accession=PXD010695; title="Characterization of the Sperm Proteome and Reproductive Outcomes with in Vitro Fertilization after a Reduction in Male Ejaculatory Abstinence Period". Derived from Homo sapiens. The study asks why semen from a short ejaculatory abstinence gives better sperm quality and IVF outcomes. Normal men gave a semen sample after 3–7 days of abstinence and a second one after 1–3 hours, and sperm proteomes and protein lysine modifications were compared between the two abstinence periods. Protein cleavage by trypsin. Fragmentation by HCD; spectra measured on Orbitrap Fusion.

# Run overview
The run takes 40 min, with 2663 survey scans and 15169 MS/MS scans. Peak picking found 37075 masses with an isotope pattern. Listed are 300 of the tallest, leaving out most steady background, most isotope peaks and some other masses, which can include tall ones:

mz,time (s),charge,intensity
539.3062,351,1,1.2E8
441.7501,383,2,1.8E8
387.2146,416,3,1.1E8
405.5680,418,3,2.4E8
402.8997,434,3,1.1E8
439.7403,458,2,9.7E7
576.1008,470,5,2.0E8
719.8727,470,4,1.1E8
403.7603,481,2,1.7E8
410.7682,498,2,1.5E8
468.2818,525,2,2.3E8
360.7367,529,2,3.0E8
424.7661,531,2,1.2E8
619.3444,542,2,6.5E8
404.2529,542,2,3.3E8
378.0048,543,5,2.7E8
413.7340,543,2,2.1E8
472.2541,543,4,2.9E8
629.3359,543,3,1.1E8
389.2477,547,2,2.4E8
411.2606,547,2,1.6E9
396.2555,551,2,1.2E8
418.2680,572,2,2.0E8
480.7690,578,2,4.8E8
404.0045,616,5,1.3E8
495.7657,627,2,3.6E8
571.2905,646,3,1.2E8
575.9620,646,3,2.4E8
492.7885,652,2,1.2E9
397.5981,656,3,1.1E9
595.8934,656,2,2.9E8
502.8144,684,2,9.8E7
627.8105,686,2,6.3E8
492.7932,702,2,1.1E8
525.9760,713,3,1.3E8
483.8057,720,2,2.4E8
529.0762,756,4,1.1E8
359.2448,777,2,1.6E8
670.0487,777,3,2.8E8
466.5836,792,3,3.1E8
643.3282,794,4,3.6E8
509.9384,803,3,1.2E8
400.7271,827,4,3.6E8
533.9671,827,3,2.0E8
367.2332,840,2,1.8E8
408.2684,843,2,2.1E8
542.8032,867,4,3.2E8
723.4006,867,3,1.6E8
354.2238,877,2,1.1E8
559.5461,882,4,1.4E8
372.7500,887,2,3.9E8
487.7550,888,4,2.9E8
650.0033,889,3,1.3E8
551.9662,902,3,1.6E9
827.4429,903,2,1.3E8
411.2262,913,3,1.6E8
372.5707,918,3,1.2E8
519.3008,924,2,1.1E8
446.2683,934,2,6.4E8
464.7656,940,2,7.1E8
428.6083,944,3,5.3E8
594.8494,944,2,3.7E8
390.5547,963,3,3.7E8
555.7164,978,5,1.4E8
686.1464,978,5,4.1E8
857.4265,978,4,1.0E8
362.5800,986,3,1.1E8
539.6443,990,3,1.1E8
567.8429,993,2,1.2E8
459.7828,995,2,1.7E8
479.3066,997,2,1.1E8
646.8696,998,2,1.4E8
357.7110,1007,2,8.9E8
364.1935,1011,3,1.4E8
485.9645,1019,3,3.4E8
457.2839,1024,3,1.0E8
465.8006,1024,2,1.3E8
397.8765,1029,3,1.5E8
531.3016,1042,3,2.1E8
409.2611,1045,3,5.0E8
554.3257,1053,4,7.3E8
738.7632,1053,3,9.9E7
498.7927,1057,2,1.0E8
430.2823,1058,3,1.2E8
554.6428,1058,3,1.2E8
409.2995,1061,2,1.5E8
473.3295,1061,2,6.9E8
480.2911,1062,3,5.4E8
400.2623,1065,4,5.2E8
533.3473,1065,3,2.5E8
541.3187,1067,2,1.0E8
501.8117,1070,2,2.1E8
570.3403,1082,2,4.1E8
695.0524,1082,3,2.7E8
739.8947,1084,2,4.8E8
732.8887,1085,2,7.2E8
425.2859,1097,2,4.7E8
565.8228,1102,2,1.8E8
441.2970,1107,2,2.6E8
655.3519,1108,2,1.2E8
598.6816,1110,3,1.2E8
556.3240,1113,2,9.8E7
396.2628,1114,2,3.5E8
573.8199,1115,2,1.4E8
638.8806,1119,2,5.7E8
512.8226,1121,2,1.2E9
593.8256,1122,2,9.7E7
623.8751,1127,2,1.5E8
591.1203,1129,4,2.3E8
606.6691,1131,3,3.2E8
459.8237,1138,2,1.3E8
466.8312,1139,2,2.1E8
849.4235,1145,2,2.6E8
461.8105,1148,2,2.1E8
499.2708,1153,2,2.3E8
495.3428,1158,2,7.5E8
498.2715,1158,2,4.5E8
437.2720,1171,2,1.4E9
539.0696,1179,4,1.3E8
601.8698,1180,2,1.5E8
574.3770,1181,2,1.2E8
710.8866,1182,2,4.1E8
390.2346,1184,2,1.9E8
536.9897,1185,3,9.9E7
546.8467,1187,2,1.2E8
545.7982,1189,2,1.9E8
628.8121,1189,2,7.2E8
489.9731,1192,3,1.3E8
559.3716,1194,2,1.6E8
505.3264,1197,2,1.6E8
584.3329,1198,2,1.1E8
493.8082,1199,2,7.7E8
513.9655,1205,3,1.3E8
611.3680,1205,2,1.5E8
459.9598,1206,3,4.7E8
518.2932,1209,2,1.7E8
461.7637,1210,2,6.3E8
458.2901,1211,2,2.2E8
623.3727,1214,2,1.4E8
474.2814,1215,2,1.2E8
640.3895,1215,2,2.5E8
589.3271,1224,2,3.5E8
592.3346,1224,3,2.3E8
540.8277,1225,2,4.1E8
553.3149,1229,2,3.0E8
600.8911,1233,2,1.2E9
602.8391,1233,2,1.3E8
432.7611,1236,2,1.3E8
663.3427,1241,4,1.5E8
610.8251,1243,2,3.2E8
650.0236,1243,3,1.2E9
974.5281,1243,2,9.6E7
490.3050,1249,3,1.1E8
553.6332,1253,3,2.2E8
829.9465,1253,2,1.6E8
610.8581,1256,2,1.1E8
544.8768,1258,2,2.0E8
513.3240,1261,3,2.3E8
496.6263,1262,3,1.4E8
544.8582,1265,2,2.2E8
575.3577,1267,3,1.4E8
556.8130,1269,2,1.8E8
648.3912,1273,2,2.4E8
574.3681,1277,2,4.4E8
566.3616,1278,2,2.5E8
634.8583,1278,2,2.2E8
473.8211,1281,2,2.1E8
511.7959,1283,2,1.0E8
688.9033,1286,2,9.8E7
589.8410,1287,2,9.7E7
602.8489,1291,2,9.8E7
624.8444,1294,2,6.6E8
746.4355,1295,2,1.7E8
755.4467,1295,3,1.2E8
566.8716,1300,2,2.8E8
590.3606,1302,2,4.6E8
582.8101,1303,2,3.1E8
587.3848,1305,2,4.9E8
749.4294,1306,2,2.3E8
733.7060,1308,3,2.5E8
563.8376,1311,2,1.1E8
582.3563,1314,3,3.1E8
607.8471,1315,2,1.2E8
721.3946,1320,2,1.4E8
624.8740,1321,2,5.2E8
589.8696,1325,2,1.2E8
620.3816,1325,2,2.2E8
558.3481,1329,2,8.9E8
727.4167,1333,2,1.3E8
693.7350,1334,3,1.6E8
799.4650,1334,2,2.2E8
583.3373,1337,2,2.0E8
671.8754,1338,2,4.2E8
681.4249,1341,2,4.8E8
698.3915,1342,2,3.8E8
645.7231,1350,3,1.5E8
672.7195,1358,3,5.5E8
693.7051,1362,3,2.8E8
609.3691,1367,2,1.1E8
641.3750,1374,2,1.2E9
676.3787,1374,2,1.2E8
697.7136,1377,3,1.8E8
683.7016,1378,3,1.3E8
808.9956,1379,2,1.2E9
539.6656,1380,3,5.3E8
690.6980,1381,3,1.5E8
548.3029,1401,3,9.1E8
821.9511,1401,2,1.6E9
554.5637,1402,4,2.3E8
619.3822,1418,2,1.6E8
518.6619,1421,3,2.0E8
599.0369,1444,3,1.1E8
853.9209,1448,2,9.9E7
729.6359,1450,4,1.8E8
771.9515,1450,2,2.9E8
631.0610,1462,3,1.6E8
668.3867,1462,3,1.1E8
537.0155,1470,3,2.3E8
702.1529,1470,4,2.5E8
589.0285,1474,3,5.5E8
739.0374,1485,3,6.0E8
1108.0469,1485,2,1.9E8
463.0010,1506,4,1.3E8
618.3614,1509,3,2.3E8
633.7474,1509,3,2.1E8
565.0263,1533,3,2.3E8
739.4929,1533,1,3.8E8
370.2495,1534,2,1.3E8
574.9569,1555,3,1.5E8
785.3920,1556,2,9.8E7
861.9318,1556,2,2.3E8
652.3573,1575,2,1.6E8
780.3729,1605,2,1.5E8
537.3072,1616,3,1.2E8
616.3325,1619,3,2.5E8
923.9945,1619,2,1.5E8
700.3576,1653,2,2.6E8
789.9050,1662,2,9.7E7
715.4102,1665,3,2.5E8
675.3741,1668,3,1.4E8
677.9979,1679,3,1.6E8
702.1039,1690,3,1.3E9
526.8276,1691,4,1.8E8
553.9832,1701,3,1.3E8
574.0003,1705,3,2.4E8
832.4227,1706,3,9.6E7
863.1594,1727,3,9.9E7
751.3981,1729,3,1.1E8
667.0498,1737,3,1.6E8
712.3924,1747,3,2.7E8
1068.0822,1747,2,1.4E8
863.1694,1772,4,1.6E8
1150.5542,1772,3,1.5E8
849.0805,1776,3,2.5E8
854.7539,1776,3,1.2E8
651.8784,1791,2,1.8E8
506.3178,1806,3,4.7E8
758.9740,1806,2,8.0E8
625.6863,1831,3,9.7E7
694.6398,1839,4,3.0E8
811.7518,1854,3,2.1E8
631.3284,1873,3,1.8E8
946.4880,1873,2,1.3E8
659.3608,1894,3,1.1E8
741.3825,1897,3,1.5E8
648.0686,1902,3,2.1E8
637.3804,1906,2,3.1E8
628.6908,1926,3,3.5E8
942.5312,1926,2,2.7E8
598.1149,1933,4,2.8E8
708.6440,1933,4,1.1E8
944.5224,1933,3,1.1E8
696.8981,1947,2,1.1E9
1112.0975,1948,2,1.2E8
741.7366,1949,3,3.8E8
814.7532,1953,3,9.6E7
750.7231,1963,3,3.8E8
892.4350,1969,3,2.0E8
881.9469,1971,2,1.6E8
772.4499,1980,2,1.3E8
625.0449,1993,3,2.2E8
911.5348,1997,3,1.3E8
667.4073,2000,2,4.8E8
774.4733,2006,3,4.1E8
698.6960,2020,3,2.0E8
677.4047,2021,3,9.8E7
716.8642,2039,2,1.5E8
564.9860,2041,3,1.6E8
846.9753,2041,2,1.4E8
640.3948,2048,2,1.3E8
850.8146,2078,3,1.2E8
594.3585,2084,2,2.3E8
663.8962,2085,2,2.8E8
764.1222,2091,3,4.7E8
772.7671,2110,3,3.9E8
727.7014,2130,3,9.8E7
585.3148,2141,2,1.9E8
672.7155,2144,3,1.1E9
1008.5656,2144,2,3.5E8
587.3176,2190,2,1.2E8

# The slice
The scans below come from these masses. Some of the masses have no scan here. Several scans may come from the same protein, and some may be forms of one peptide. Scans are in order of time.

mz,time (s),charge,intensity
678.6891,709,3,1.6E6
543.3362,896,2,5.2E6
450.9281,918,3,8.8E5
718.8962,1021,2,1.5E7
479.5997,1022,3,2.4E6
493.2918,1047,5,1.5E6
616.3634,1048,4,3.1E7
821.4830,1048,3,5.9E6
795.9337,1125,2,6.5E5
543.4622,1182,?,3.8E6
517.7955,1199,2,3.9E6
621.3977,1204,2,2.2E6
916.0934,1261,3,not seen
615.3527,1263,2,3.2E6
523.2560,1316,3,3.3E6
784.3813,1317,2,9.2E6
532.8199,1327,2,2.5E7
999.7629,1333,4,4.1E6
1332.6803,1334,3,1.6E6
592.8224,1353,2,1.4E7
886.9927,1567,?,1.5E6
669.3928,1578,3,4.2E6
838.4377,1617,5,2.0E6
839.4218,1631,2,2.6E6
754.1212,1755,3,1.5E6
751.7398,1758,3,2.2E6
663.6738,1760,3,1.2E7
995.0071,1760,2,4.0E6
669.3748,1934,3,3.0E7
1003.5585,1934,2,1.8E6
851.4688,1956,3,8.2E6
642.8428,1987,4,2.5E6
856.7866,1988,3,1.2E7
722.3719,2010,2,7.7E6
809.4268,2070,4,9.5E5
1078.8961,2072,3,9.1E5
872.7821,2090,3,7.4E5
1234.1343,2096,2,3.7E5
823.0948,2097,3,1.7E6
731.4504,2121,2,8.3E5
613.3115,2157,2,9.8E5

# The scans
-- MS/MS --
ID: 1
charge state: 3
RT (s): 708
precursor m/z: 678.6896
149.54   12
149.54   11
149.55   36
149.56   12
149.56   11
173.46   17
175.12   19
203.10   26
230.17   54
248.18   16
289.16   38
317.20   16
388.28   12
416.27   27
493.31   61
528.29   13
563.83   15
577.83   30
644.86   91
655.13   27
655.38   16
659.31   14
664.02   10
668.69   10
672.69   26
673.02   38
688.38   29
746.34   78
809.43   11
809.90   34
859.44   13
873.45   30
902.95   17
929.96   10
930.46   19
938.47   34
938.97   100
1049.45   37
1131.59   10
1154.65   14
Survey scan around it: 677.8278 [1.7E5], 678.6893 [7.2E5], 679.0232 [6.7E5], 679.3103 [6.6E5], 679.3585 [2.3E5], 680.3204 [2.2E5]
Fragment ions: 175.12 = y1 +R; 289.16 = y2 +N; 659.31 = y6; 746.34 = y7 +S; 1049.45 = y10 +STD; 809.90 = y13(2+) +PK[TMT6plex]D; 859.44 = y14(2+) +V; 317.20 = b1 +[TMT6plex]-S; 416.27 = b2 +V; 493.31 = b5(2+) +PK[TMT6plex]D; 644.86 = b8(2+) +STD; 688.38 = b9(2+) +S; 873.45 = b13(2+); 388.28 = a2; 672.69 = precursor-H2O(3+); 673.02 = precursor-NH3(3+); 230.17 = intact tag
Leading candidate: [TMT6plex]-SVPK[TMT6plex]DSTDSPGSENR 99%

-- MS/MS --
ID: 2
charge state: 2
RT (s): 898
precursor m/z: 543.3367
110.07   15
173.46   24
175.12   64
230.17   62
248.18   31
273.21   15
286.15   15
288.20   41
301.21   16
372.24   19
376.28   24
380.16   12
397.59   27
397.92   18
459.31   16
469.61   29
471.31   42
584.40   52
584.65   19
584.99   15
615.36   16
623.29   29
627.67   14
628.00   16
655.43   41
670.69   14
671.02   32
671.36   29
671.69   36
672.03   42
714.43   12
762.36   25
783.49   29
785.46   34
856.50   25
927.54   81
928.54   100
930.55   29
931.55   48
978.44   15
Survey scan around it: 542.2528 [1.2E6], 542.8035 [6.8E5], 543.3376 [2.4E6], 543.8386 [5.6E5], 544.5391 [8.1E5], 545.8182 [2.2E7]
Fragment ions: 175.12 = y1 +R; 615.36 = y5; 714.43 = y6 +V; 785.46 = y7 +A; 301.21 = b1 +[TMT6plex]-A; 372.24 = b2 +A; 471.31 = b3 +V; 584.40 = b4 +L; 655.43 = b5 +A; 783.49 = b6 +Q; 286.15 = y2-NH3; 273.21 = a1; 230.17 = intact tag
Leading candidate: [TMT6plex]-AAVLAQQR 99%

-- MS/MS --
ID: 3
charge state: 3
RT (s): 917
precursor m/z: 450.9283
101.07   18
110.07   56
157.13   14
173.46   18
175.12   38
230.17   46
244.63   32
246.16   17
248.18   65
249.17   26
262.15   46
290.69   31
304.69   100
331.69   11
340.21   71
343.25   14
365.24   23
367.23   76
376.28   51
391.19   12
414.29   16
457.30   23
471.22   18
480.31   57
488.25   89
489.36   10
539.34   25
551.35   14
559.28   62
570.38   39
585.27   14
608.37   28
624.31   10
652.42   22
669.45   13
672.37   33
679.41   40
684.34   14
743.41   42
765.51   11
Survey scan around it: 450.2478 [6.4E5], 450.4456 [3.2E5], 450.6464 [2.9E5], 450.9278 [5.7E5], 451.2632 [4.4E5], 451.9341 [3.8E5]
Fragment ions: 175.12 = y1 +R; 262.15 = y2 +S; 391.19 = y3 +E; 488.25 = y4 +P; 244.63 = y4(2+); 559.28 = y5 +A; 672.37 = y6 +L; 743.41 = y7 +A; 367.23 = b1 +[TMT6plex]-H; 480.31 = b2 +L; 608.37 = b3 +Q; 304.69 = b3(2+); 679.41 = b4 +A; 340.21 = b4(2+); 471.22 = y4-NH3; 331.69 = b4-NH3(2+); 101.07 = immonium Q; 110.07 = immonium H; 230.17 = intact tag
Leading candidate: [TMT6plex]-HLQALAPESR 99%
Probably mixed in: [TMT6plex]-GAVIVVSHDAR, charge 3, m/z 451.60; its peaks: 246.16 = y2; 457.30 = b3; 570.38 = b4; 585.27 = y5; 669.45 = b5; 684.34 = y6

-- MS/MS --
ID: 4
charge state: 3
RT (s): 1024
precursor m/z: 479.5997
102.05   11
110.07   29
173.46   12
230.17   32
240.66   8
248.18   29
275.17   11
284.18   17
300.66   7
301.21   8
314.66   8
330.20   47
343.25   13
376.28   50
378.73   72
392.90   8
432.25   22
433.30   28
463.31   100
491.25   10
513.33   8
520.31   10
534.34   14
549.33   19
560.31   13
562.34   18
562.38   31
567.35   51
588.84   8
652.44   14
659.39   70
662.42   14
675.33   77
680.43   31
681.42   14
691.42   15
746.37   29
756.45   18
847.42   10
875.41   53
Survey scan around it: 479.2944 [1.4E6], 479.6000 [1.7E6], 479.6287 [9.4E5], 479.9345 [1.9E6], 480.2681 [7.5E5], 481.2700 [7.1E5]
Fragment ions: 376.28 = y1 +K[TMT6plex]; 463.31 = y2 +S; 562.38 = y3 +V; 691.42 = y4 +E; 301.21 = b1 +[TMT6plex]-A; 432.25 = b2 +M; 560.31 = b3 +Q; 675.33 = b4 +D; 746.37 = b5 +A; 875.41 = b6 +E; 847.42 = a6; 102.05 = immonium E; 230.17 = intact tag
Leading candidate: [TMT6plex]-AMQDAEVSK[TMT6plex] 99%
Probably mixed in: [TMT6plex]-IHSLPPEGK[TMT6plex], charge 3, m/z 479.29; its peaks: 433.30 = y2; 562.34 = y3; 567.35 = b3; 659.39 = y4; 680.43 = b4; 756.45 = y5

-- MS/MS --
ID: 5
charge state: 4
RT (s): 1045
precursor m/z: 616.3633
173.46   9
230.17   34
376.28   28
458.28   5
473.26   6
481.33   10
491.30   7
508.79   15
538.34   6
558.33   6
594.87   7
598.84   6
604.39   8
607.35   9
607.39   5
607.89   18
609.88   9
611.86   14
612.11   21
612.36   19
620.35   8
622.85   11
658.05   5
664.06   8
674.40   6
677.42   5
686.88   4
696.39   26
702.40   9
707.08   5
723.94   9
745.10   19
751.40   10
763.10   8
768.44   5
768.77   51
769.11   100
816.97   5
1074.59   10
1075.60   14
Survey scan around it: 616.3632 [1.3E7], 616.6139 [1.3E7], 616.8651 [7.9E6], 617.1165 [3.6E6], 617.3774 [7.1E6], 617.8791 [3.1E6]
Fragment ions: 376.28 = y1 +K[TMT6plex]; 491.30 = y2 +D; 604.39 = y3 +L; 481.33 = y4(2+) +K[TMT6plex]; 609.88 = y6(2+) +QE; 674.40 = y7(2+) +E; 723.94 = y8(2+) +V; 816.97 = y10(2+) +GE; 664.06 = y11(3+) +K[TMT6plex]; 707.08 = y12(3+) +E; 473.26 = b2 +[TMT6plex]-NE; 508.79 = b5(2+) +K[TMT6plex]GE; 558.33 = b6(2+) +V; 622.85 = b7(2+) +E; 686.88 = b8(2+) +Q; 751.40 = b9(2+) +E; 620.35 = b10(3+) +K[TMT6plex]; 658.05 = b11(3+) +L; 696.39 = b12(3+) +D; 611.86 = precursor-H2O(4+); 612.11 = precursor-NH3(4+); 230.17 = intact tag; 612.36 = precursor-NH3(4+) iso1
Leading candidate: [TMT6plex]-NEK[TMT6plex]GEVEQEK[TMT6plex]LDK[TMT6plex] 99%

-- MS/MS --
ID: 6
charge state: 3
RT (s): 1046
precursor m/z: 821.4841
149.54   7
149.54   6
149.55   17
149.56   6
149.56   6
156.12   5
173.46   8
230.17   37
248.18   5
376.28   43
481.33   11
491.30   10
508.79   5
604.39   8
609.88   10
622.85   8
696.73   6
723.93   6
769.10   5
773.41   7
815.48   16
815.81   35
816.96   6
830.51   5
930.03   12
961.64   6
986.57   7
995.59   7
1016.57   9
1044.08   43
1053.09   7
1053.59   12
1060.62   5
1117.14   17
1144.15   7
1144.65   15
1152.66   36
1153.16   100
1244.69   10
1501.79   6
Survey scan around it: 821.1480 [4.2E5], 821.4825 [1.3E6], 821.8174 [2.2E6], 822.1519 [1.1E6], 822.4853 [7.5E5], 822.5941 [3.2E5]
The same neutral mass as scan 5, in a different charge state and at about the same time. The peaks in common include scan 5's b7(2+), y1, y2, y3, y4(2+), y6(2+), y8(2+) and y10(2+).
Fragment ions: 376.28 = y1 +K[TMT6plex]; 491.30 = y2 +D; 604.39 = y3 +L; 961.64 = y4 +K[TMT6plex]; 481.33 = y4(2+); 609.88 = y6(2+) +QE; 723.93 = y8(2+) +VE; 816.96 = y10(2+) +GE; 995.59 = y11(2+) +K[TMT6plex]; 830.51 = b3 +[TMT6plex]-NEK[TMT6plex]; 1016.57 = b5 +GE; 508.79 = b5(2+); 1244.69 = b7 +VE; 622.85 = b7(2+); 1501.79 = b9 +QE; 930.03 = b10(2+) +K[TMT6plex]; 986.57 = b11(2+) +L; 1044.08 = b12(2+) +D; 815.48 = precursor-H2O(3+); 815.81 = precursor-NH3(3+); 230.17 = intact tag
Leading candidate: [TMT6plex]-NEK[TMT6plex]GEVEQEK[TMT6plex]LDK[TMT6plex] 99%

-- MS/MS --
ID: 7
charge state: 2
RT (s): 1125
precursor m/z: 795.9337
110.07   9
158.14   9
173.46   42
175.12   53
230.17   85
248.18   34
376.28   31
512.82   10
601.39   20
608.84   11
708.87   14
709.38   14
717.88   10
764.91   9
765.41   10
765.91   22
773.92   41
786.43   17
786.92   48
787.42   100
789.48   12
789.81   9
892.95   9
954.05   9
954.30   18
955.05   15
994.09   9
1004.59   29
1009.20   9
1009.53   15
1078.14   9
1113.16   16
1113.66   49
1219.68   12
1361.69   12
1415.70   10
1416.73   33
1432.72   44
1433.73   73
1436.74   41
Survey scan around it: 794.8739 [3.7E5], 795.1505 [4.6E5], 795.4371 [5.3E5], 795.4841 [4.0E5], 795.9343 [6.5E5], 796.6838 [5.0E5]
Fragment ions: no assignments
Leading candidate: unassigned

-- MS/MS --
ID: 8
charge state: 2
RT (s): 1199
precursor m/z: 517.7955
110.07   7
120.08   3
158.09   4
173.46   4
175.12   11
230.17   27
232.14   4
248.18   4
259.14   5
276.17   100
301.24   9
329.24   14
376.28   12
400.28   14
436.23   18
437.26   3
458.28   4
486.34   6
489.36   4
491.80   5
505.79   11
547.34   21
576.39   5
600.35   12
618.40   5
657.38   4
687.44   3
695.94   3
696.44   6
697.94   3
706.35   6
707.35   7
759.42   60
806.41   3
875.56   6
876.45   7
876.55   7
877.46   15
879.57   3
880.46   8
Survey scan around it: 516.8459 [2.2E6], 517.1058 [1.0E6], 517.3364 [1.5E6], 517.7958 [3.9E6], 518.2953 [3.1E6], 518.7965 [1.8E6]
Fragment ions: 175.12 = y1 +R; 276.17 = y2 +T; 706.35 = y6; 329.24 = b1 +[TMT6plex]-V; 400.28 = b2 +A; 547.34 = b3 +F; 759.42 = b5 +PD; 158.09 = y1-NH3; 259.14 = y2-NH3; 301.24 = a1; 120.08 = immonium F; 230.17 = intact tag
Leading candidate: [TMT6plex]-VAFPDTR 98%

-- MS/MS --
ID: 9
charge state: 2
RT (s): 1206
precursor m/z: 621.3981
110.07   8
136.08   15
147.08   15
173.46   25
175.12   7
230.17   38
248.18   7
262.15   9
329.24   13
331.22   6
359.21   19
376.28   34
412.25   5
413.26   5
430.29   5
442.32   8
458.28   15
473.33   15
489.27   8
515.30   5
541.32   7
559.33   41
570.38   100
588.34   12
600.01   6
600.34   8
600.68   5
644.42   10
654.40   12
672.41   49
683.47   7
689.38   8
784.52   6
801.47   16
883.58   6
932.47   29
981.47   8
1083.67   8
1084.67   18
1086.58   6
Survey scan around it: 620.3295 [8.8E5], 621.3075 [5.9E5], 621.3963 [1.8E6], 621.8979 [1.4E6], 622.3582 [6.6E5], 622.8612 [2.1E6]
Fragment ions: 376.28 = y1 +K[TMT6plex]; 473.33 = y2 +P; 570.38 = y3 +P; 683.47 = y4 +I; 784.52 = y5 +T; 883.58 = y6 +V; 359.21 = b1 +[TMT6plex]-E; 458.28 = b2 +V; 559.33 = b3 +T; 672.41 = b4 +I; 541.32 = b3-H2O; 654.40 = b4-H2O; 331.22 = a1; 430.29 = a2; 644.42 = a4; 230.17 = intact tag
Leading candidate: [TMT6plex]-EVTIPPK[TMT6plex] 99%

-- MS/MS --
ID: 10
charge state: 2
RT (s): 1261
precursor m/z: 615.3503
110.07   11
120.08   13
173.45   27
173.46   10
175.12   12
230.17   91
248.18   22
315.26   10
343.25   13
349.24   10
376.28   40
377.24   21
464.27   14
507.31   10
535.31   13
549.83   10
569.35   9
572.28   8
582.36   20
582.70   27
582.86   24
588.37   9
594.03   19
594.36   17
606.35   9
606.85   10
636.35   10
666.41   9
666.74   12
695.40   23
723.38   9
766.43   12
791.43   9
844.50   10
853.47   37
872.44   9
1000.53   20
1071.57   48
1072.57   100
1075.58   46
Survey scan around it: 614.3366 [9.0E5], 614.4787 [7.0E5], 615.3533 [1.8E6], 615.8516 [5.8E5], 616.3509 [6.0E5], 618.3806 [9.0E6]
Fragment ions: 376.28 = y1 +K[TMT6plex]; 507.31 = y2 +M; 695.40 = y4 +TS; 766.43 = y5 +A; 853.47 = y6 +S; 377.24 = b1 +[TMT6plex]-F; 464.27 = b2 +S; 535.31 = b3 +A; 636.35 = b4 +T; 723.38 = b5 +S; 349.24 = a1; 606.35 = precursor-H2O(2+); 120.08 = immonium F; 230.17 = intact tag; 606.85 = precursor-H2O(2+) iso1
Leading candidate: [TMT6plex]-FSATSMK[TMT6plex] 99%

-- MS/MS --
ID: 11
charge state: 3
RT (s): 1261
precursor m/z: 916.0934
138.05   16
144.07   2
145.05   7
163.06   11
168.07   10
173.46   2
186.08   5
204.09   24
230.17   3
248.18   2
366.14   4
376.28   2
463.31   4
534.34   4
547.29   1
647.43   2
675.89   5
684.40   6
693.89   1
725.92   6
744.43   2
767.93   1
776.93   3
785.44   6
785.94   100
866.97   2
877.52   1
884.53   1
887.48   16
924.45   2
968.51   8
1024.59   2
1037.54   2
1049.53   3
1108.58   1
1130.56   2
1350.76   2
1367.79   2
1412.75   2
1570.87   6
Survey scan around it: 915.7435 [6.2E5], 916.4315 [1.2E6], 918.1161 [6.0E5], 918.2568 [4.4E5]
Fragment ions: 376.28 = y1 +K[TMT6plex]; 463.31 = y2 +S; 534.34 = y3 +A; 647.43 = y4 +I; 877.52 = y6 +TE; 1024.59 = y7 +F; 887.48 = b6-H2O; 138.05 = ox HexNAc fragment; 144.07 = ox HexNAc fragment; 168.07 = ox HexNAc-2H2O; 186.08 = ox HexNAc-H2O; 204.09 = ox HexNAc; 366.14 = ox HexHexNAc; 684.40 = Y0(2+); 785.94 = Y1(2+); 968.51 = Y3(2+); 1049.53 = Y4(2+); 1130.56 = Y5(2+); 1367.79 = Y0; 1570.87 = Y1; 230.17 = intact tag
Leading candidate: [TMT6plex]-N[Glycan:HexNAc2Hex6]FTEIASK[TMT6plex] 90%

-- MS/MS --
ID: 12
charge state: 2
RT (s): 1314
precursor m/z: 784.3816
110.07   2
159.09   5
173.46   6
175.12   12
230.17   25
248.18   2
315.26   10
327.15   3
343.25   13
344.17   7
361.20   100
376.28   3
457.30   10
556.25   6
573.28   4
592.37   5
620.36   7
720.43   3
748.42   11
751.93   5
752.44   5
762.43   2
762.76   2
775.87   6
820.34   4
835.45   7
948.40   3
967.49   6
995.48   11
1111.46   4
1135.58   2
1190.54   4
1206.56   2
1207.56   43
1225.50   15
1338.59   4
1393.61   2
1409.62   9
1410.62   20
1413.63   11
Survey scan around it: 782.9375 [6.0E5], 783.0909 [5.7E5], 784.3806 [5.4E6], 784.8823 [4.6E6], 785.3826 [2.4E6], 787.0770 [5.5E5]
Fragment ions: 175.12 = y1 +R; 361.20 = y2 +W; 573.28 = y4 +PD; 820.34 = y6 +SC[Carbamidomethyl]; 948.40 = y7 +Q; 1111.46 = y8 +Y; 1225.50 = y9 +N; 343.25 = b1 +[TMT6plex]-I; 457.30 = b2 +N; 620.36 = b3 +Y; 748.42 = b4 +Q; 835.45 = b5 +S; 995.48 = b6 +C[Carbamidomethyl]; 1207.56 = b8 +PD; 344.17 = y2-NH3; 556.25 = y4-NH3; 1190.54 = b8-NH3; 315.26 = a1; 592.37 = a3; 720.43 = a4; 967.49 = a6; 775.87 = precursor-NH3(2+); 159.09 = immonium W; 230.17 = intact tag
Leading candidate: [TMT6plex]-INYQSC[Carbamidomethyl]PDWR 99%

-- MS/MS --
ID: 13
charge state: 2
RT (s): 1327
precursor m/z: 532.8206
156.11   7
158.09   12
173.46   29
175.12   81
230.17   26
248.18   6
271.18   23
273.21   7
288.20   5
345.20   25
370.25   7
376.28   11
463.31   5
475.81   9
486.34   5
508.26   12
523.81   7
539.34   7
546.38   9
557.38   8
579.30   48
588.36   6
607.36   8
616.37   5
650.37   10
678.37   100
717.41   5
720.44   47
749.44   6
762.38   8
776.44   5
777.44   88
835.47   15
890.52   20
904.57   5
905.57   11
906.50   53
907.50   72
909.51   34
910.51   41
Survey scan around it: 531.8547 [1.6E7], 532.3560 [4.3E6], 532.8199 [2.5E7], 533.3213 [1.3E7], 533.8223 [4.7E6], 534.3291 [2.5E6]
Fragment ions: 175.12 = y1 +R; 288.20 = y2 +L; 486.34 = y4 +VV; 557.38 = y5 +A; 720.44 = y6 +Y; 345.20 = b1 +[TMT6plex]-D; 508.26 = b2 +Y; 579.30 = b3 +A; 678.37 = b4 +V; 777.44 = b5 +V; 890.52 = b6 +L; 158.09 = y1-NH3; 271.18 = y2-NH3; 370.25 = y3-NH3; 650.37 = a4; 749.44 = a5; 523.81 = precursor-H2O(2+); 230.17 = intact tag
Leading candidate: [TMT6plex]-DYAVVLR 99%

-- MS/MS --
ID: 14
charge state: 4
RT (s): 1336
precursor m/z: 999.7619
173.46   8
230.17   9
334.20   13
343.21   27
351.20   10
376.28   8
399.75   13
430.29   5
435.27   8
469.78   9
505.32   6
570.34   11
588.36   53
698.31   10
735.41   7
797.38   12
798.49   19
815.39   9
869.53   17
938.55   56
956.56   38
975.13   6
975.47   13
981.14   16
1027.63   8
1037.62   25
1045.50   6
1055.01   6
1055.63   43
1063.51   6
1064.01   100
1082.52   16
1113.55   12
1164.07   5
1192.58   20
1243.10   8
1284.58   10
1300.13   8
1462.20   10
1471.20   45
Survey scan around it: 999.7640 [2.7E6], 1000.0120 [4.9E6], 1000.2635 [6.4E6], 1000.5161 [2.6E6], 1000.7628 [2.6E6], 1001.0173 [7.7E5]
Fragment ions: 376.28 = y1 +K[TMT6plex]; 505.32 = y2 +E; 735.41 = y4 +TE; 1082.52 = y7 +SME; 1284.58 = y9 +SD; 1064.01 = y15(2+); 1113.55 = y16(2+) +V; 1164.07 = y17(2+) +T; 1192.58 = y18(2+) +G; 1243.10 = y19(2+) +T; 1300.13 = y20(2+) +N; 1471.20 = y24(2+); 981.14 = y24(3+); 430.29 = b2 +[TMT6plex]-TV; 588.36 = b4 +GT; 798.49 = b6 +PI; 869.53 = b7 +A; 956.56 = b8 +S; 1055.63 = b9 +V; 1055.01 = y15-H2O(2+); 1462.20 = y24-H2O(2+); 570.34 = b4-H2O; 938.55 = b8-H2O; 1037.62 = b9-H2O; 1027.63 = a9; 230.17 = intact tag
Leading candidate: [TMT6plex]-TVGTPIASVPGSTNTGTVPGSEK[TMT6plex]DSDSMETEEK[TMT6plex] 99%

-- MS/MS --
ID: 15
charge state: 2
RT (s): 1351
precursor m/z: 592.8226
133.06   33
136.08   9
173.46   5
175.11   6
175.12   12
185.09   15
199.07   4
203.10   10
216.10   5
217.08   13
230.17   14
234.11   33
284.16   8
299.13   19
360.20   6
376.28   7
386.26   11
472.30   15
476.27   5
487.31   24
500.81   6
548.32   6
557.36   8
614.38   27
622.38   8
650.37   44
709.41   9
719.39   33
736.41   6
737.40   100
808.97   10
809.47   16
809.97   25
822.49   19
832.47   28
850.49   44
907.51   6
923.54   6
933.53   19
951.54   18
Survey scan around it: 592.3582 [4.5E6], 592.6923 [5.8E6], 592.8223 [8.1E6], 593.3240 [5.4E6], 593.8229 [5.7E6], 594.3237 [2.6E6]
Fragment ions: no assignments
Leading candidate: none found

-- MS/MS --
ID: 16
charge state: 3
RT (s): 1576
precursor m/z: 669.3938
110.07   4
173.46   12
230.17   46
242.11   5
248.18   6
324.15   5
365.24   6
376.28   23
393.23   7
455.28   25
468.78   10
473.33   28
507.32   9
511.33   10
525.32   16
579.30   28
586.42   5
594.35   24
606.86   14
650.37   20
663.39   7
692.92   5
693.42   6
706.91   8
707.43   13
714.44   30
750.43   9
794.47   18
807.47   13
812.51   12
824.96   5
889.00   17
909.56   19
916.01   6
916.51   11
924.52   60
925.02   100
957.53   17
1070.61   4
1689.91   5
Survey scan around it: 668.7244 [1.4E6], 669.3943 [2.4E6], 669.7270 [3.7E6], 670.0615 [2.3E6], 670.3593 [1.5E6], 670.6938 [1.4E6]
Fragment ions: 376.28 = y1 +K[TMT6plex]; 507.32 = y2 +M; 594.35 = y3 +S; 707.43 = y4 +I; 794.47 = y5 +S; 957.53 = y6 +Y; 1070.61 = y7 +I; 714.44 = y8(2+) +K[TMT6plex]; 807.47 = y10(2+) +AD; 393.23 = b1 +[TMT6plex]-Y; 579.30 = b3 +AD; 468.78 = b4(2+) +K[TMT6plex]; 525.32 = b5(2+) +I; 606.86 = b6(2+) +Y; 650.37 = b7(2+) +S; 706.91 = b8(2+) +I; 750.43 = b9(2+) +S; 365.24 = a1; 663.39 = precursor-H2O(3+); 230.17 = intact tag
Leading candidate: [TMT6plex]-YADK[TMT6plex]IYSISMK[TMT6plex] 99%

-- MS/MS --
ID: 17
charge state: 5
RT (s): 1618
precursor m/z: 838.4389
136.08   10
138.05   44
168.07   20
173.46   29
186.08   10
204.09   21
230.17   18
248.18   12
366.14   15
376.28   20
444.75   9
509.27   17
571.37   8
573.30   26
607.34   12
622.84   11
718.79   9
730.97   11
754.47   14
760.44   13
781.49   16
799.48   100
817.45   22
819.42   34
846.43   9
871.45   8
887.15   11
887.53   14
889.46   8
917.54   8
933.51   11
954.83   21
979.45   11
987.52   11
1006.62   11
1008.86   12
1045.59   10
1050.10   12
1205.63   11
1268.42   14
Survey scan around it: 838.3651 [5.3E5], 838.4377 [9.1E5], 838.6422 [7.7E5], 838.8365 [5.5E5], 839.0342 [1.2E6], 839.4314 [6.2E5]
Fragment ions: no assignments
Leading candidate: none found

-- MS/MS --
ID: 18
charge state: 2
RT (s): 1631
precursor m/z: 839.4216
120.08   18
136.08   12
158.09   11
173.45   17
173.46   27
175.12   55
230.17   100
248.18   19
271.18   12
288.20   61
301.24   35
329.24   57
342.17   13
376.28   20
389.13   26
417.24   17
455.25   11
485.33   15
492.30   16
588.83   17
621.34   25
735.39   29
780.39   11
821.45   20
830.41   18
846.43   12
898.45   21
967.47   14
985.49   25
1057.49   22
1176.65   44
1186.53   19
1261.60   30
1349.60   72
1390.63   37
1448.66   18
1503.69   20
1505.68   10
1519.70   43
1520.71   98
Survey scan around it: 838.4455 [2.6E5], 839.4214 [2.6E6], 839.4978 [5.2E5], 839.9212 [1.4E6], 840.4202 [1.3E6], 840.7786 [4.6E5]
Fragment ions: 175.12 = y1 +R; 288.20 = y2 +L; 417.24 = y3 +E; 780.39 = y6 +SFE; 1057.49 = y8 +NY; 1186.53 = y9 +E; 1349.60 = y10 +Y; 329.24 = b1 +[TMT6plex]-V; 492.30 = b2 +Y; 621.34 = b3 +E; 735.39 = b4 +N; 898.45 = b5 +Y; 985.49 = b6 +S; 1261.60 = b8 +FE; 1390.63 = b9 +E; 158.09 = y1-NH3; 271.18 = y2-NH3; 967.47 = b6-H2O; 301.24 = a1; 830.41 = precursor-H2O(2+); 120.08 = immonium F; 136.08 = immonium Y; 230.17 = intact tag
Leading candidate: [TMT6plex]-VYENYSFEELR 99%

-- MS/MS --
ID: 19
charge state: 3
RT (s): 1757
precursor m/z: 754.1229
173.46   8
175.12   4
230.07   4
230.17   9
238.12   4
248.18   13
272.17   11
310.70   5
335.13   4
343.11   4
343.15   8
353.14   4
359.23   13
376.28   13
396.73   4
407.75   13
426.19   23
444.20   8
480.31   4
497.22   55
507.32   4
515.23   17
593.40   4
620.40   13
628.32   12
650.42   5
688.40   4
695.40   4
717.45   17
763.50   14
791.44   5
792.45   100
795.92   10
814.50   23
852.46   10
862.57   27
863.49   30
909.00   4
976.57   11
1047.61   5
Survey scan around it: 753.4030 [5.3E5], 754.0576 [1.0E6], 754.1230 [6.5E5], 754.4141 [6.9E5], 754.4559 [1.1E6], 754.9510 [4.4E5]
Fragment ions: 376.28 = y1 +K[TMT6plex]; 620.40 = y3 +PF; 310.70 = y3(2+); 717.45 = y4 +P; 359.23 = y4(2+); 814.50 = y5 +P; 407.75 = y5(2+); 480.31 = b2 +[TMT6plex]-HI; 593.40 = b3 +I; 650.42 = b4 +G; 763.50 = b5 +L; 862.57 = b6 +V; 230.17 = intact tag
Leading candidate: [TMT6plex]-HIIGLVPASISEPPPFK[TMT6plex] 99%

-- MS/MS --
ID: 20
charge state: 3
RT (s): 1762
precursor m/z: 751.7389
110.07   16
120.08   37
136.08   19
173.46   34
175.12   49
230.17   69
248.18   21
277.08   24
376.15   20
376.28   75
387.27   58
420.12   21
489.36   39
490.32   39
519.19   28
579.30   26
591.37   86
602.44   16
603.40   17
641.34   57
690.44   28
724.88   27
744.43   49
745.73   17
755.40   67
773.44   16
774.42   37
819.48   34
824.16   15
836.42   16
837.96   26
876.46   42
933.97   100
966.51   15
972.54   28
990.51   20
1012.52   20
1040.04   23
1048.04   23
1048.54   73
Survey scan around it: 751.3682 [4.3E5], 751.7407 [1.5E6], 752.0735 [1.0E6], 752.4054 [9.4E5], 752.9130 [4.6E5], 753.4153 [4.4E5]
Fragment ions: 175.12 = y1 +R; 387.27 = y3 +IV; 744.43 = y6 +LED; 972.54 = y8 +LD; 773.44 = y11(2+) +TK[TMT6plex]D; 837.96 = y12(2+) +E; 579.30 = b3 +[TMT6plex]-SFD; 641.34 = b7(2+); 755.40 = b9(2+) +LD; 876.46 = b11(2+) +LE; 933.97 = b12(2+) +D; 990.51 = b13(2+) +I; 1040.04 = b14(2+) +V; 745.73 = precursor-H2O(3+); 120.08 = immonium F; 230.17 = intact tag
Leading candidate: [TMT6plex]-SFDETK[TMT6plex]DLDLEDIVR 99%

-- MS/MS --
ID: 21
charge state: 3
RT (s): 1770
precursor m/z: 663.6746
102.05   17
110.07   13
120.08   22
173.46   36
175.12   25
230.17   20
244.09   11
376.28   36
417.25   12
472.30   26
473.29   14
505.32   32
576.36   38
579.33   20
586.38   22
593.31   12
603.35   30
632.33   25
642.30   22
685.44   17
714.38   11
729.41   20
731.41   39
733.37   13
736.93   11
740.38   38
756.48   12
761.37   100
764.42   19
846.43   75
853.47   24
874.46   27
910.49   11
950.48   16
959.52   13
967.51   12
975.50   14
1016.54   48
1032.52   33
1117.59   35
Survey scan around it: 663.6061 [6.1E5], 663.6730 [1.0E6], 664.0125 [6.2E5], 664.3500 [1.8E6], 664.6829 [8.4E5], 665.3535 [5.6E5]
Fragment ions: 376.28 = y1 +K[TMT6plex]; 505.32 = y2 +E; 576.36 = y3 +A; 764.42 = y5 +GM; 593.31 = b3 +[TMT6plex]-TDF; 740.38 = b4 +F; 853.47 = b5 +I; 910.49 = b6 +G; 967.51 = b7 +G; 244.09 = int(GGE); 102.05 = immonium E; 120.08 = immonium F; 230.17 = intact tag
Leading candidate: [TMT6plex]-TDFFIGGEEGMAEK[TMT6plex] 99%

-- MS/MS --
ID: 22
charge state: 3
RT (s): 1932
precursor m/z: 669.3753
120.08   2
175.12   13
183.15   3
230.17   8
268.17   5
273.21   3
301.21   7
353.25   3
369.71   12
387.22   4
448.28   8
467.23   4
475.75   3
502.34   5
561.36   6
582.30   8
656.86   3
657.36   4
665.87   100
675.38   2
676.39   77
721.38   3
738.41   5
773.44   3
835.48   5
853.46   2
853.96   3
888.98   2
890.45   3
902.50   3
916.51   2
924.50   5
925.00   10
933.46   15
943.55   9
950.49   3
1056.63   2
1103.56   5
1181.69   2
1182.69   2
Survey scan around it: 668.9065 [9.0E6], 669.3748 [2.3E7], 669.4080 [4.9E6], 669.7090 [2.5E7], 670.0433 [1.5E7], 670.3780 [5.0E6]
Fragment ions: 175.12 = y1 +R; 582.30 = y4 +PFY; 738.41 = y5 +R; 369.71 = y5(2+); 950.49 = y7 +PD; 475.75 = y7(2+); 665.87 = y11(2+); 853.46 = y14(2+) +FID; 301.21 = b1 +[TMT6plex]-A; 448.28 = b2 +F; 561.36 = b3 +I; 676.39 = b4 +D; 773.44 = b5 +P; 943.55 = b7 +LG; 1056.63 = b8 +L; 916.51 = b14(2+); 721.38 = y5-NH3; 933.46 = y7-NH3; 467.23 = y7-NH3(2+); 1103.56 = y9-NH3; 656.86 = y11-H2O(2+); 657.36 = y11-NH3(2+); 273.21 = a1; 268.17 = int(PLG); 120.08 = immonium F; 230.17 = intact tag; 853.96 = y14(2+) iso1
Leading candidate: [TMT6plex]-AFIDPLGLPDRPFYR 99%

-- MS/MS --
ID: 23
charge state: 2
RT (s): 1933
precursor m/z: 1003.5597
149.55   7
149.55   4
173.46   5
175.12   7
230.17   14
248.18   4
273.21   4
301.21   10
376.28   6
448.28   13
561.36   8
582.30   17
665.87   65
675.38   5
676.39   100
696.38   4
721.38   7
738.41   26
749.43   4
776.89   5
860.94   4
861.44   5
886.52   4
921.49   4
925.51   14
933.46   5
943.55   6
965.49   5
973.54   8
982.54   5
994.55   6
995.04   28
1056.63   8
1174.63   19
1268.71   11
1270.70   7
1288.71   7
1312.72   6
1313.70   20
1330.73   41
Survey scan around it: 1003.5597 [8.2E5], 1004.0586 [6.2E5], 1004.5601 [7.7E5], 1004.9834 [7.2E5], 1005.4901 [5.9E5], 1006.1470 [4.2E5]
Same neutral mass as scan 22, at another charge and at about the same time. The peaks in common include scan 22's b3, b4, b7, b8, y1, y4, y5 and y11(2+).
Fragment ions: 175.12 = y1 +R; 582.30 = y4 +PFY; 738.41 = y5 +R; 1330.73 = y11; 665.87 = y11(2+); 301.21 = b1 +[TMT6plex]-A; 448.28 = b2 +F; 561.36 = b3 +I; 676.39 = b4 +D; 886.52 = b6 +PL; 943.55 = b7 +G; 1056.63 = b8 +L; 1268.71 = b10 +PD; 721.38 = y5-NH3; 933.46 = y7-NH3; 1312.72 = y11-H2O; 1313.70 = y11-NH3; 273.21 = a1; 994.55 = precursor-H2O(2+); 995.04 = precursor-NH3(2+); 230.17 = intact tag
Leading candidate: [TMT6plex]-AFIDPLGLPDRPFYR 99%

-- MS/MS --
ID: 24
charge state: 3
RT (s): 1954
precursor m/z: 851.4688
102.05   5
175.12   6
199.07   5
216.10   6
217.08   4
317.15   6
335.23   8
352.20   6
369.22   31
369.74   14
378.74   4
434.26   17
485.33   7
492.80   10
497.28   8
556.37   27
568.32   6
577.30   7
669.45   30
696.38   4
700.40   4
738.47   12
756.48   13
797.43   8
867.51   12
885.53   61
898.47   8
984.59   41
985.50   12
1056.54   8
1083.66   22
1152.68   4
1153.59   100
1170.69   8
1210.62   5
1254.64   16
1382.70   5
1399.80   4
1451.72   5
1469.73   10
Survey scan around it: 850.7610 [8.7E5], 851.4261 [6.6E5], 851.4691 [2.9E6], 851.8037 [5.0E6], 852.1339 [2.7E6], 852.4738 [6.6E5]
Fragment ions: 175.12 = y1 +R; 369.22 = y3 +PP; 497.28 = y5 +GA; 568.32 = y6 +A; 696.38 = y7 +Q; 797.43 = y8 +T; 898.47 = y9 +T; 985.50 = y10 +S; 1056.54 = y11 +A; 1153.59 = y12 +P; 577.30 = y12(2+); 1254.64 = y13 +T; 1382.70 = y14 +Q; 1469.73 = y15 +S; 485.33 = b3 +[TMT6plex]-LAA; 556.37 = b4 +A; 669.45 = b5 +I; 756.48 = b6 +S; 885.53 = b7 +E; 984.59 = b8 +V; 1083.66 = b9 +V; 1170.69 = b10 +S; 1399.80 = b12 +QT; 352.20 = y3-NH3; 1451.72 = y15-H2O; 738.47 = b6-H2O; 867.51 = b7-H2O; 1152.68 = b10-H2O; 199.07 = int(SE-H2O); 216.10 = int(SQ); 217.08 = int(SE); 317.15 = int(SQT); 102.05 = immonium E
Leading candidate: [TMT6plex]-LAAAISEVVSQTPASTTQAGAPPR 99%

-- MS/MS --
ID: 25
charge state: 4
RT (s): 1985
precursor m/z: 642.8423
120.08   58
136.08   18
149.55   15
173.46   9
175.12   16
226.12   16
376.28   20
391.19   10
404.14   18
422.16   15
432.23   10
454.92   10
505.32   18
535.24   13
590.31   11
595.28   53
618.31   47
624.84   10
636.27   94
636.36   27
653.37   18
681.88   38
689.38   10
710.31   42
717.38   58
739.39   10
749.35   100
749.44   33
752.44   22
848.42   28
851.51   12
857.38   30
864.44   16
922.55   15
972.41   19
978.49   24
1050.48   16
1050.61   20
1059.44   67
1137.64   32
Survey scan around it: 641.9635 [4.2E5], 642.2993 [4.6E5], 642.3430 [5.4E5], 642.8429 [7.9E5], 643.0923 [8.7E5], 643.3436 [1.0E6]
Fragment ions: 175.12 = y1 +R; 653.37 = y5; 752.44 = y6 +V; 851.51 = y7 +V; 922.55 = y8 +A; 1050.61 = y10 +GA; 1137.64 = y11 +S; 681.88 = y13(2+) +PQ; 454.92 = y13(3+); 739.39 = y14(2+) +D; 432.23 = b2 +[TMT6plex]-DS; 618.31 = b3 +W; 717.38 = b4 +V; 864.44 = b5 +F; 978.49 = b7 +GG; 624.84 = y12-NH3(2+); 590.31 = a3; 689.38 = a4; 226.12 = int(PQ); 120.08 = immonium F
Leading candidate: [TMT6plex]-DSWVFGGIDPQSGAAVVHEIVR 99%

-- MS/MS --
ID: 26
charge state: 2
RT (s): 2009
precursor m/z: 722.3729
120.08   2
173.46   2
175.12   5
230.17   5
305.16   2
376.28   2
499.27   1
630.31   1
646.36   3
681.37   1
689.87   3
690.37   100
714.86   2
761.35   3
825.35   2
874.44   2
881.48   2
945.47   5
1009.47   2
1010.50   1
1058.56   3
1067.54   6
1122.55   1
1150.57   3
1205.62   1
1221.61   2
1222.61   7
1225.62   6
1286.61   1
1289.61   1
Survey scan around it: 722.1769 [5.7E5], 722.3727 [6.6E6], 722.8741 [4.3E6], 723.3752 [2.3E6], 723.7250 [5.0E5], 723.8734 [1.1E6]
Fragment ions: 175.12 = y1 +R; 881.48 = y7; 1067.54 = y9 +GE; 825.35 = b5; 1009.47 = b7 +LA; 1122.55 = b8 +L; 305.16 = y2-NH3; 499.27 = b3-CH4SO; 630.31 = b4-CH4SO; 761.35 = b5-CH4SO; 874.44 = b6-CH4SO; 945.47 = b7-CH4SO; 1058.56 = b8-CH4SO; 690.37 = precursor-CH4SO(2+); 120.08 = immonium F; 230.17 = intact tag
Leading candidate: [TMT6plex]-M[Oxidation]GEMMLALFR 90%

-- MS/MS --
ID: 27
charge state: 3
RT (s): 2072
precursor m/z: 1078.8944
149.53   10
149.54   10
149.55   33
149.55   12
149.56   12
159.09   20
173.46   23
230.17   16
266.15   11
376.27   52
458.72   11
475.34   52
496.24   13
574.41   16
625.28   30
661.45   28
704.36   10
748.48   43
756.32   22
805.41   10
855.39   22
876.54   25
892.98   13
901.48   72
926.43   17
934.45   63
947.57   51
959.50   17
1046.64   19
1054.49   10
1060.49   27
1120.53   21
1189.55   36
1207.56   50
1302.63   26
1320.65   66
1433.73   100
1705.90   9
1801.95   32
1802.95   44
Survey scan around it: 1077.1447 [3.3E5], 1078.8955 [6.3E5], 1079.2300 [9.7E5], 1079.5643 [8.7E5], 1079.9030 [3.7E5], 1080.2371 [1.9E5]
Fragment ions: 376.27 = y1 +K[TMT6plex]; 475.34 = y2 +V; 574.41 = y3 +V; 661.45 = y4 +S; 748.48 = y5 +S; 876.54 = y6 +Q; 947.57 = y7 +A; 1046.64 = y8 +V; 1801.95 = y15; 901.48 = y15(2+); 704.36 = b4; 805.41 = b5 +T; 934.45 = b6 +E; 1120.53 = b7 +W; 1207.56 = b8 +S; 1320.65 = b9 +L; 1433.73 = b10 +L; 892.98 = y15-NH3(2+); 1189.55 = b8-H2O; 1302.63 = b9-H2O; 266.15 = int(PPA); 496.24 = int(PPATE); 625.28 = int(PPATEE); 159.09 = immonium W; 230.17 = intact tag; 1802.95 = y15 iso1
Leading candidate: [TMT6plex]-SLNC[Carbamidomethyl]TEWSLLPPATEEMVAQSSVVK[TMT6plex] 99%

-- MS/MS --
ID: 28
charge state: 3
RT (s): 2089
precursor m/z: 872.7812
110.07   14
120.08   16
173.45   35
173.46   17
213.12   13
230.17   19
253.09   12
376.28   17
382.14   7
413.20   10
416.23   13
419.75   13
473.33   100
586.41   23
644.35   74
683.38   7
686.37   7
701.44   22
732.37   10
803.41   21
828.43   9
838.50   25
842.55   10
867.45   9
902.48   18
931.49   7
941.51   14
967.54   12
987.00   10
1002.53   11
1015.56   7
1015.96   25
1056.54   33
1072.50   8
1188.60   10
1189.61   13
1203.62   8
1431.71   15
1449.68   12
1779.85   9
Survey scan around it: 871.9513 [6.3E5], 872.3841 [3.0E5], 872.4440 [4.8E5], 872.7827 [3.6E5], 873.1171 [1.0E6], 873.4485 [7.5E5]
Fragment ions: 376.28 = y1 +K[TMT6plex]; 473.33 = y2 +P; 586.41 = y3 +I; 701.44 = y4 +D; 838.50 = y5 +H; 419.75 = y5(2+); 967.54 = y6 +E; 987.00 = y15(2+); 416.23 = b2 +[TMT6plex]-AD; 644.35 = b4 +LD; 828.43 = b6 +PS; 941.51 = b7 +L; 1056.54 = b8 +D; 1203.62 = b9 +F; 1449.68 = b11 +MD; 1015.96 = b16(2+); 1072.50 = b17(2+) +I; 253.09 = int(HD); 382.14 = int(EHD); 413.20 = int(LDPS); 110.07 = immonium H; 120.08 = immonium F; 230.17 = intact tag
Leading candidate: [TMT6plex]-ADLDPSLDFMDSLEHDIPK[TMT6plex] 99%

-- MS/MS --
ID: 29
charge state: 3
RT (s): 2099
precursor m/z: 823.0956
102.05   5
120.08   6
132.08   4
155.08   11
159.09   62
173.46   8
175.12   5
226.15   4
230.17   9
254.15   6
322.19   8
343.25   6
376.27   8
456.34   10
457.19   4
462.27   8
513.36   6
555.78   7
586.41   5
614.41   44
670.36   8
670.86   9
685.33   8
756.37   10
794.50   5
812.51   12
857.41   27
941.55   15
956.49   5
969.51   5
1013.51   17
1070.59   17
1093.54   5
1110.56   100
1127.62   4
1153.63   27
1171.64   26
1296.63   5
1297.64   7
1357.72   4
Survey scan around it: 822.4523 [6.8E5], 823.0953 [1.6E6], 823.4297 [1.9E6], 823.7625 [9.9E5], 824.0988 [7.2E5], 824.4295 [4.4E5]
Fragment ions: 175.12 = y1 +R; 322.19 = y2 +F; 685.33 = y5 +FSE; 756.37 = y6 +A; 857.41 = y7 +T; 956.49 = y8 +V; 1013.51 = y9 +G; 1110.56 = y10 +P; 555.78 = y10(2+); 1296.63 = y11 +W; 343.25 = b1 +[TMT6plex]-L; 456.34 = b2 +L; 513.36 = b3 +G; 614.41 = b4 +T; 812.51 = b6 +PT; 941.55 = b7 +E; 1070.59 = b8 +E; 1171.64 = b9 +T; 1357.72 = b10 +W; 1093.54 = y10-NH3; 794.50 = b6-H2O; 1153.63 = b9-H2O; 586.41 = a4; 155.08 = int(PG); 254.15 = int(PGV); 457.19 = int(PTEE); 102.05 = immonium E; 120.08 = immonium F; 159.09 = immonium W; 230.17 = intact tag; 1297.64 = y11 iso1
Leading candidate: [TMT6plex]-LLGTPTEETWPGVTAFSEFR 99%

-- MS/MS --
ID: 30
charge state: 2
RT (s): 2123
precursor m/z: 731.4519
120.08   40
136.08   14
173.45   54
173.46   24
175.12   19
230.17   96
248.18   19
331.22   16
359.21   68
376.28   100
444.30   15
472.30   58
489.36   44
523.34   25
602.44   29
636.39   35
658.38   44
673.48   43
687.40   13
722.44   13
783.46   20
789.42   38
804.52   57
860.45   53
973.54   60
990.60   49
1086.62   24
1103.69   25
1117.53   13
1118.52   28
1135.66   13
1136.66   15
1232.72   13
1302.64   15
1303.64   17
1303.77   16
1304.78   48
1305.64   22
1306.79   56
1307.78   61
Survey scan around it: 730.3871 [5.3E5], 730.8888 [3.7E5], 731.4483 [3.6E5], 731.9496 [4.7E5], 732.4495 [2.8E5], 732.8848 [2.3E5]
Fragment ions: 376.28 = y1 +K[TMT6plex]; 489.36 = y2 +I; 602.44 = y3 +L; 673.48 = y4 +A; 804.52 = y5 +M; 990.60 = y6 +W; 1103.69 = y7 +L; 359.21 = b1 +[TMT6plex]-E; 472.30 = b2 +L; 658.38 = b3 +W; 789.42 = b4 +M; 860.45 = b5 +A; 973.54 = b6 +L; 1086.62 = b7 +I; 331.22 = a1; 444.30 = a2; 722.44 = precursor-H2O(2+); 230.17 = intact tag
Leading candidate: [TMT6plex]-ELWMALIK[TMT6plex] 99%

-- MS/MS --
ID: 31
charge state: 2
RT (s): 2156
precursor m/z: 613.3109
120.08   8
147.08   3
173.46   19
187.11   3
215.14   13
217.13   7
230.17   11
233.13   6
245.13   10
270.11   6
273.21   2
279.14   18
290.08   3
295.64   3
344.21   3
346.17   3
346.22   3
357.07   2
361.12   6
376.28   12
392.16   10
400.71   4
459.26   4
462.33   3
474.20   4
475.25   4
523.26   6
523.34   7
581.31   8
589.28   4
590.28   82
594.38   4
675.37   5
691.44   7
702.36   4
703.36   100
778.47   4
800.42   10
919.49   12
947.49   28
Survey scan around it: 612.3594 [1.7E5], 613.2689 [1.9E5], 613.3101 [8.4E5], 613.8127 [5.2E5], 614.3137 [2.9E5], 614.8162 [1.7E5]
Fragment ions: 279.14 = y2 +M[Oxidation]L; 523.26 = y4 +PF; 344.21 = b1 +[TMT6plex]-N; 475.25 = b2 +M; 590.28 = b3 +D; 703.36 = b4 +L; 800.42 = b5 +P; 947.49 = b6 +F; 215.14 = y2-CH4SO; 459.26 = y4-CH4SO; 675.37 = a4; 919.49 = a6; 581.31 = precursor-CH4SO(2+); 217.13 = int(PF-CO); 245.13 = int(PF); 392.16 = int(PFM[Oxidation]); 120.08 = immonium F; 230.17 = intact tag
Leading candidate: [TMT6plex]-NMDLPFM[Oxidation]L 99%

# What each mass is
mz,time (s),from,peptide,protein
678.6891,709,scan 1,[TMT6plex]-SVPK[TMT6plex]DSTDSPGSENR,MYCBP2
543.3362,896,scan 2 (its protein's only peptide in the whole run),[TMT6plex]-AAVLAQQR,SHROOM1 (rests on one peptide)
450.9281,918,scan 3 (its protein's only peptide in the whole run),[TMT6plex]-HLQALAPESR,SPAG1 (rests on one peptide)
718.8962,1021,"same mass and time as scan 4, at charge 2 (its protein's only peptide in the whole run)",[TMT6plex]-AMQDAEVSK[TMT6plex],HSPA9 (rests on one peptide)
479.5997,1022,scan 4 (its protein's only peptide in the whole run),[TMT6plex]-AMQDAEVSK[TMT6plex],HSPA9 (rests on one peptide)
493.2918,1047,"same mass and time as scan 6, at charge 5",[TMT6plex]-NEK[TMT6plex]GEVEQEK[TMT6plex]LDK[TMT6plex],ATP2B4
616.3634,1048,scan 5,[TMT6plex]-NEK[TMT6plex]GEVEQEK[TMT6plex]LDK[TMT6plex],ATP2B4
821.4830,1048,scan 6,[TMT6plex]-NEK[TMT6plex]GEVEQEK[TMT6plex]LDK[TMT6plex],ATP2B4
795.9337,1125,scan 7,unknown,-
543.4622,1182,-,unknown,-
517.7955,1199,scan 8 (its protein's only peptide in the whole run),[TMT6plex]-VAFPDTR,ABHD17C (rests on one peptide)
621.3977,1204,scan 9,[TMT6plex]-EVTIPPK[TMT6plex],CAST (or a close relative)
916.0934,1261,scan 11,[TMT6plex]-N[Glycan:HexNAc2Hex6]FTEIASK[TMT6plex],FOLH1 (or a close relative)
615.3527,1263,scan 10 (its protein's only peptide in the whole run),[TMT6plex]-FSATSMK[TMT6plex],NISCH (rests on one peptide)
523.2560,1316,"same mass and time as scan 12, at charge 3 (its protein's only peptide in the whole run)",[TMT6plex]-INYQSC[Carbamidomethyl]PDWR,CD38 (rests on one peptide)
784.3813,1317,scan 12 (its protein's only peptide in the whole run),[TMT6plex]-INYQSC[Carbamidomethyl]PDWR,CD38 (rests on one peptide)
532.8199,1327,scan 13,[TMT6plex]-DYAVVLR,FOLH1 (or a close relative)
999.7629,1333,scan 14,[TMT6plex]-TVGTPIASVPGSTNTGTVPGSEK[TMT6plex]DSDSMETEEK[TMT6plex],PSMD1
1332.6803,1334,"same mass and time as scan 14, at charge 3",[TMT6plex]-TVGTPIASVPGSTNTGTVPGSEK[TMT6plex]DSDSMETEEK[TMT6plex],PSMD1
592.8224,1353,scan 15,unknown,-
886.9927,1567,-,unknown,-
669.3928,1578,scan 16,[TMT6plex]-YADK[TMT6plex]IYSISMK[TMT6plex],FOLH1
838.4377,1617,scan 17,unknown,-
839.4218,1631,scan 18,[TMT6plex]-VYENYSFEELR,MYCBP2
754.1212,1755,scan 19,[TMT6plex]-HIIGLVPASISEPPPFK[TMT6plex],MYCBP2
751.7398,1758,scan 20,[TMT6plex]-SFDETK[TMT6plex]DLDLEDIVR,NPR3
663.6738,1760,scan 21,[TMT6plex]-TDFFIGGEEGMAEK[TMT6plex],NUDC
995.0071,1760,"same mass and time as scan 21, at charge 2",[TMT6plex]-TDFFIGGEEGMAEK[TMT6plex],NUDC
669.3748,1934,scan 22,[TMT6plex]-AFIDPLGLPDRPFYR,FOLH1 (or a close relative)
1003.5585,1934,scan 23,[TMT6plex]-AFIDPLGLPDRPFYR,FOLH1 (or a close relative)
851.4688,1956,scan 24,[TMT6plex]-LAAAISEVVSQTPASTTQAGAPPR,CAST (or a close relative)
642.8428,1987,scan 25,[TMT6plex]-DSWVFGGIDPQSGAAVVHEIVR,FOLH1
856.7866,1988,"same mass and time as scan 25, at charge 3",[TMT6plex]-DSWVFGGIDPQSGAAVVHEIVR,FOLH1
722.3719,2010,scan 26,[TMT6plex]-M[Oxidation]GEMMLALFR,NPR3
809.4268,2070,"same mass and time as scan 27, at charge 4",[TMT6plex]-SLNC[Carbamidomethyl]TEWSLLPPATEEMVAQSSVVK[TMT6plex],RSPH9
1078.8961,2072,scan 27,[TMT6plex]-SLNC[Carbamidomethyl]TEWSLLPPATEEMVAQSSVVK[TMT6plex],RSPH9
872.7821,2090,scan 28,[TMT6plex]-ADLDPSLDFMDSLEHDIPK[TMT6plex],RSPH9
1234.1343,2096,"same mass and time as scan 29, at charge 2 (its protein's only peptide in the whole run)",[TMT6plex]-LLGTPTEETWPGVTAFSEFR,CDK18 (rests on one peptide)
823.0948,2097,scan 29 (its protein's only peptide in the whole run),[TMT6plex]-LLGTPTEETWPGVTAFSEFR,CDK18 (rests on one peptide)
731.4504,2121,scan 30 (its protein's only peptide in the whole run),[TMT6plex]-ELWMALIK[TMT6plex],AK9 (rests on one peptide)
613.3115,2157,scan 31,[TMT6plex]-NMDLPFM[Oxidation]L,RSPH9

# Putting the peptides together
- Scans 1, 18 and 19: 3 peptides of E3 ubiquitin-protein ligase MYCBP2 (MYCBP2, O75592). These scans cover residues 1085-1101, 2378-2388 and 2903-2917 of its 4678 residues.
- Scans 9 and 24: 2 peptides of Isoform 5 of Calpastatin (CAST, P20810-5). These scans cover residues 259-265 and 583-606 of its 756 residues. Each could also come from a close relative.
- Scans 11, 13, 16, 22, 23 and 25: 5 peptides of Glutamate carboxypeptidase 2 (FOLH1, Q04609). These scans cover residues 379-400, 599-605, 607-617, 638-645 and 674-688 of its 750 residues. 3 of the peptides could also come from a close relative.
- Scans 20 and 26: 2 peptides of Atrial natriuretic peptide receptor 3 (NPR3, P17342). These scans cover residues 184-193 and 235-249 of its 541 residues.
- Scans 27, 28 and 31: 3 peptides of Radial spoke head protein 9 homolog (RSPH9, Q9H1X1). These scans cover residues 76-100, 205-223 and 269-276 of its 276 residues.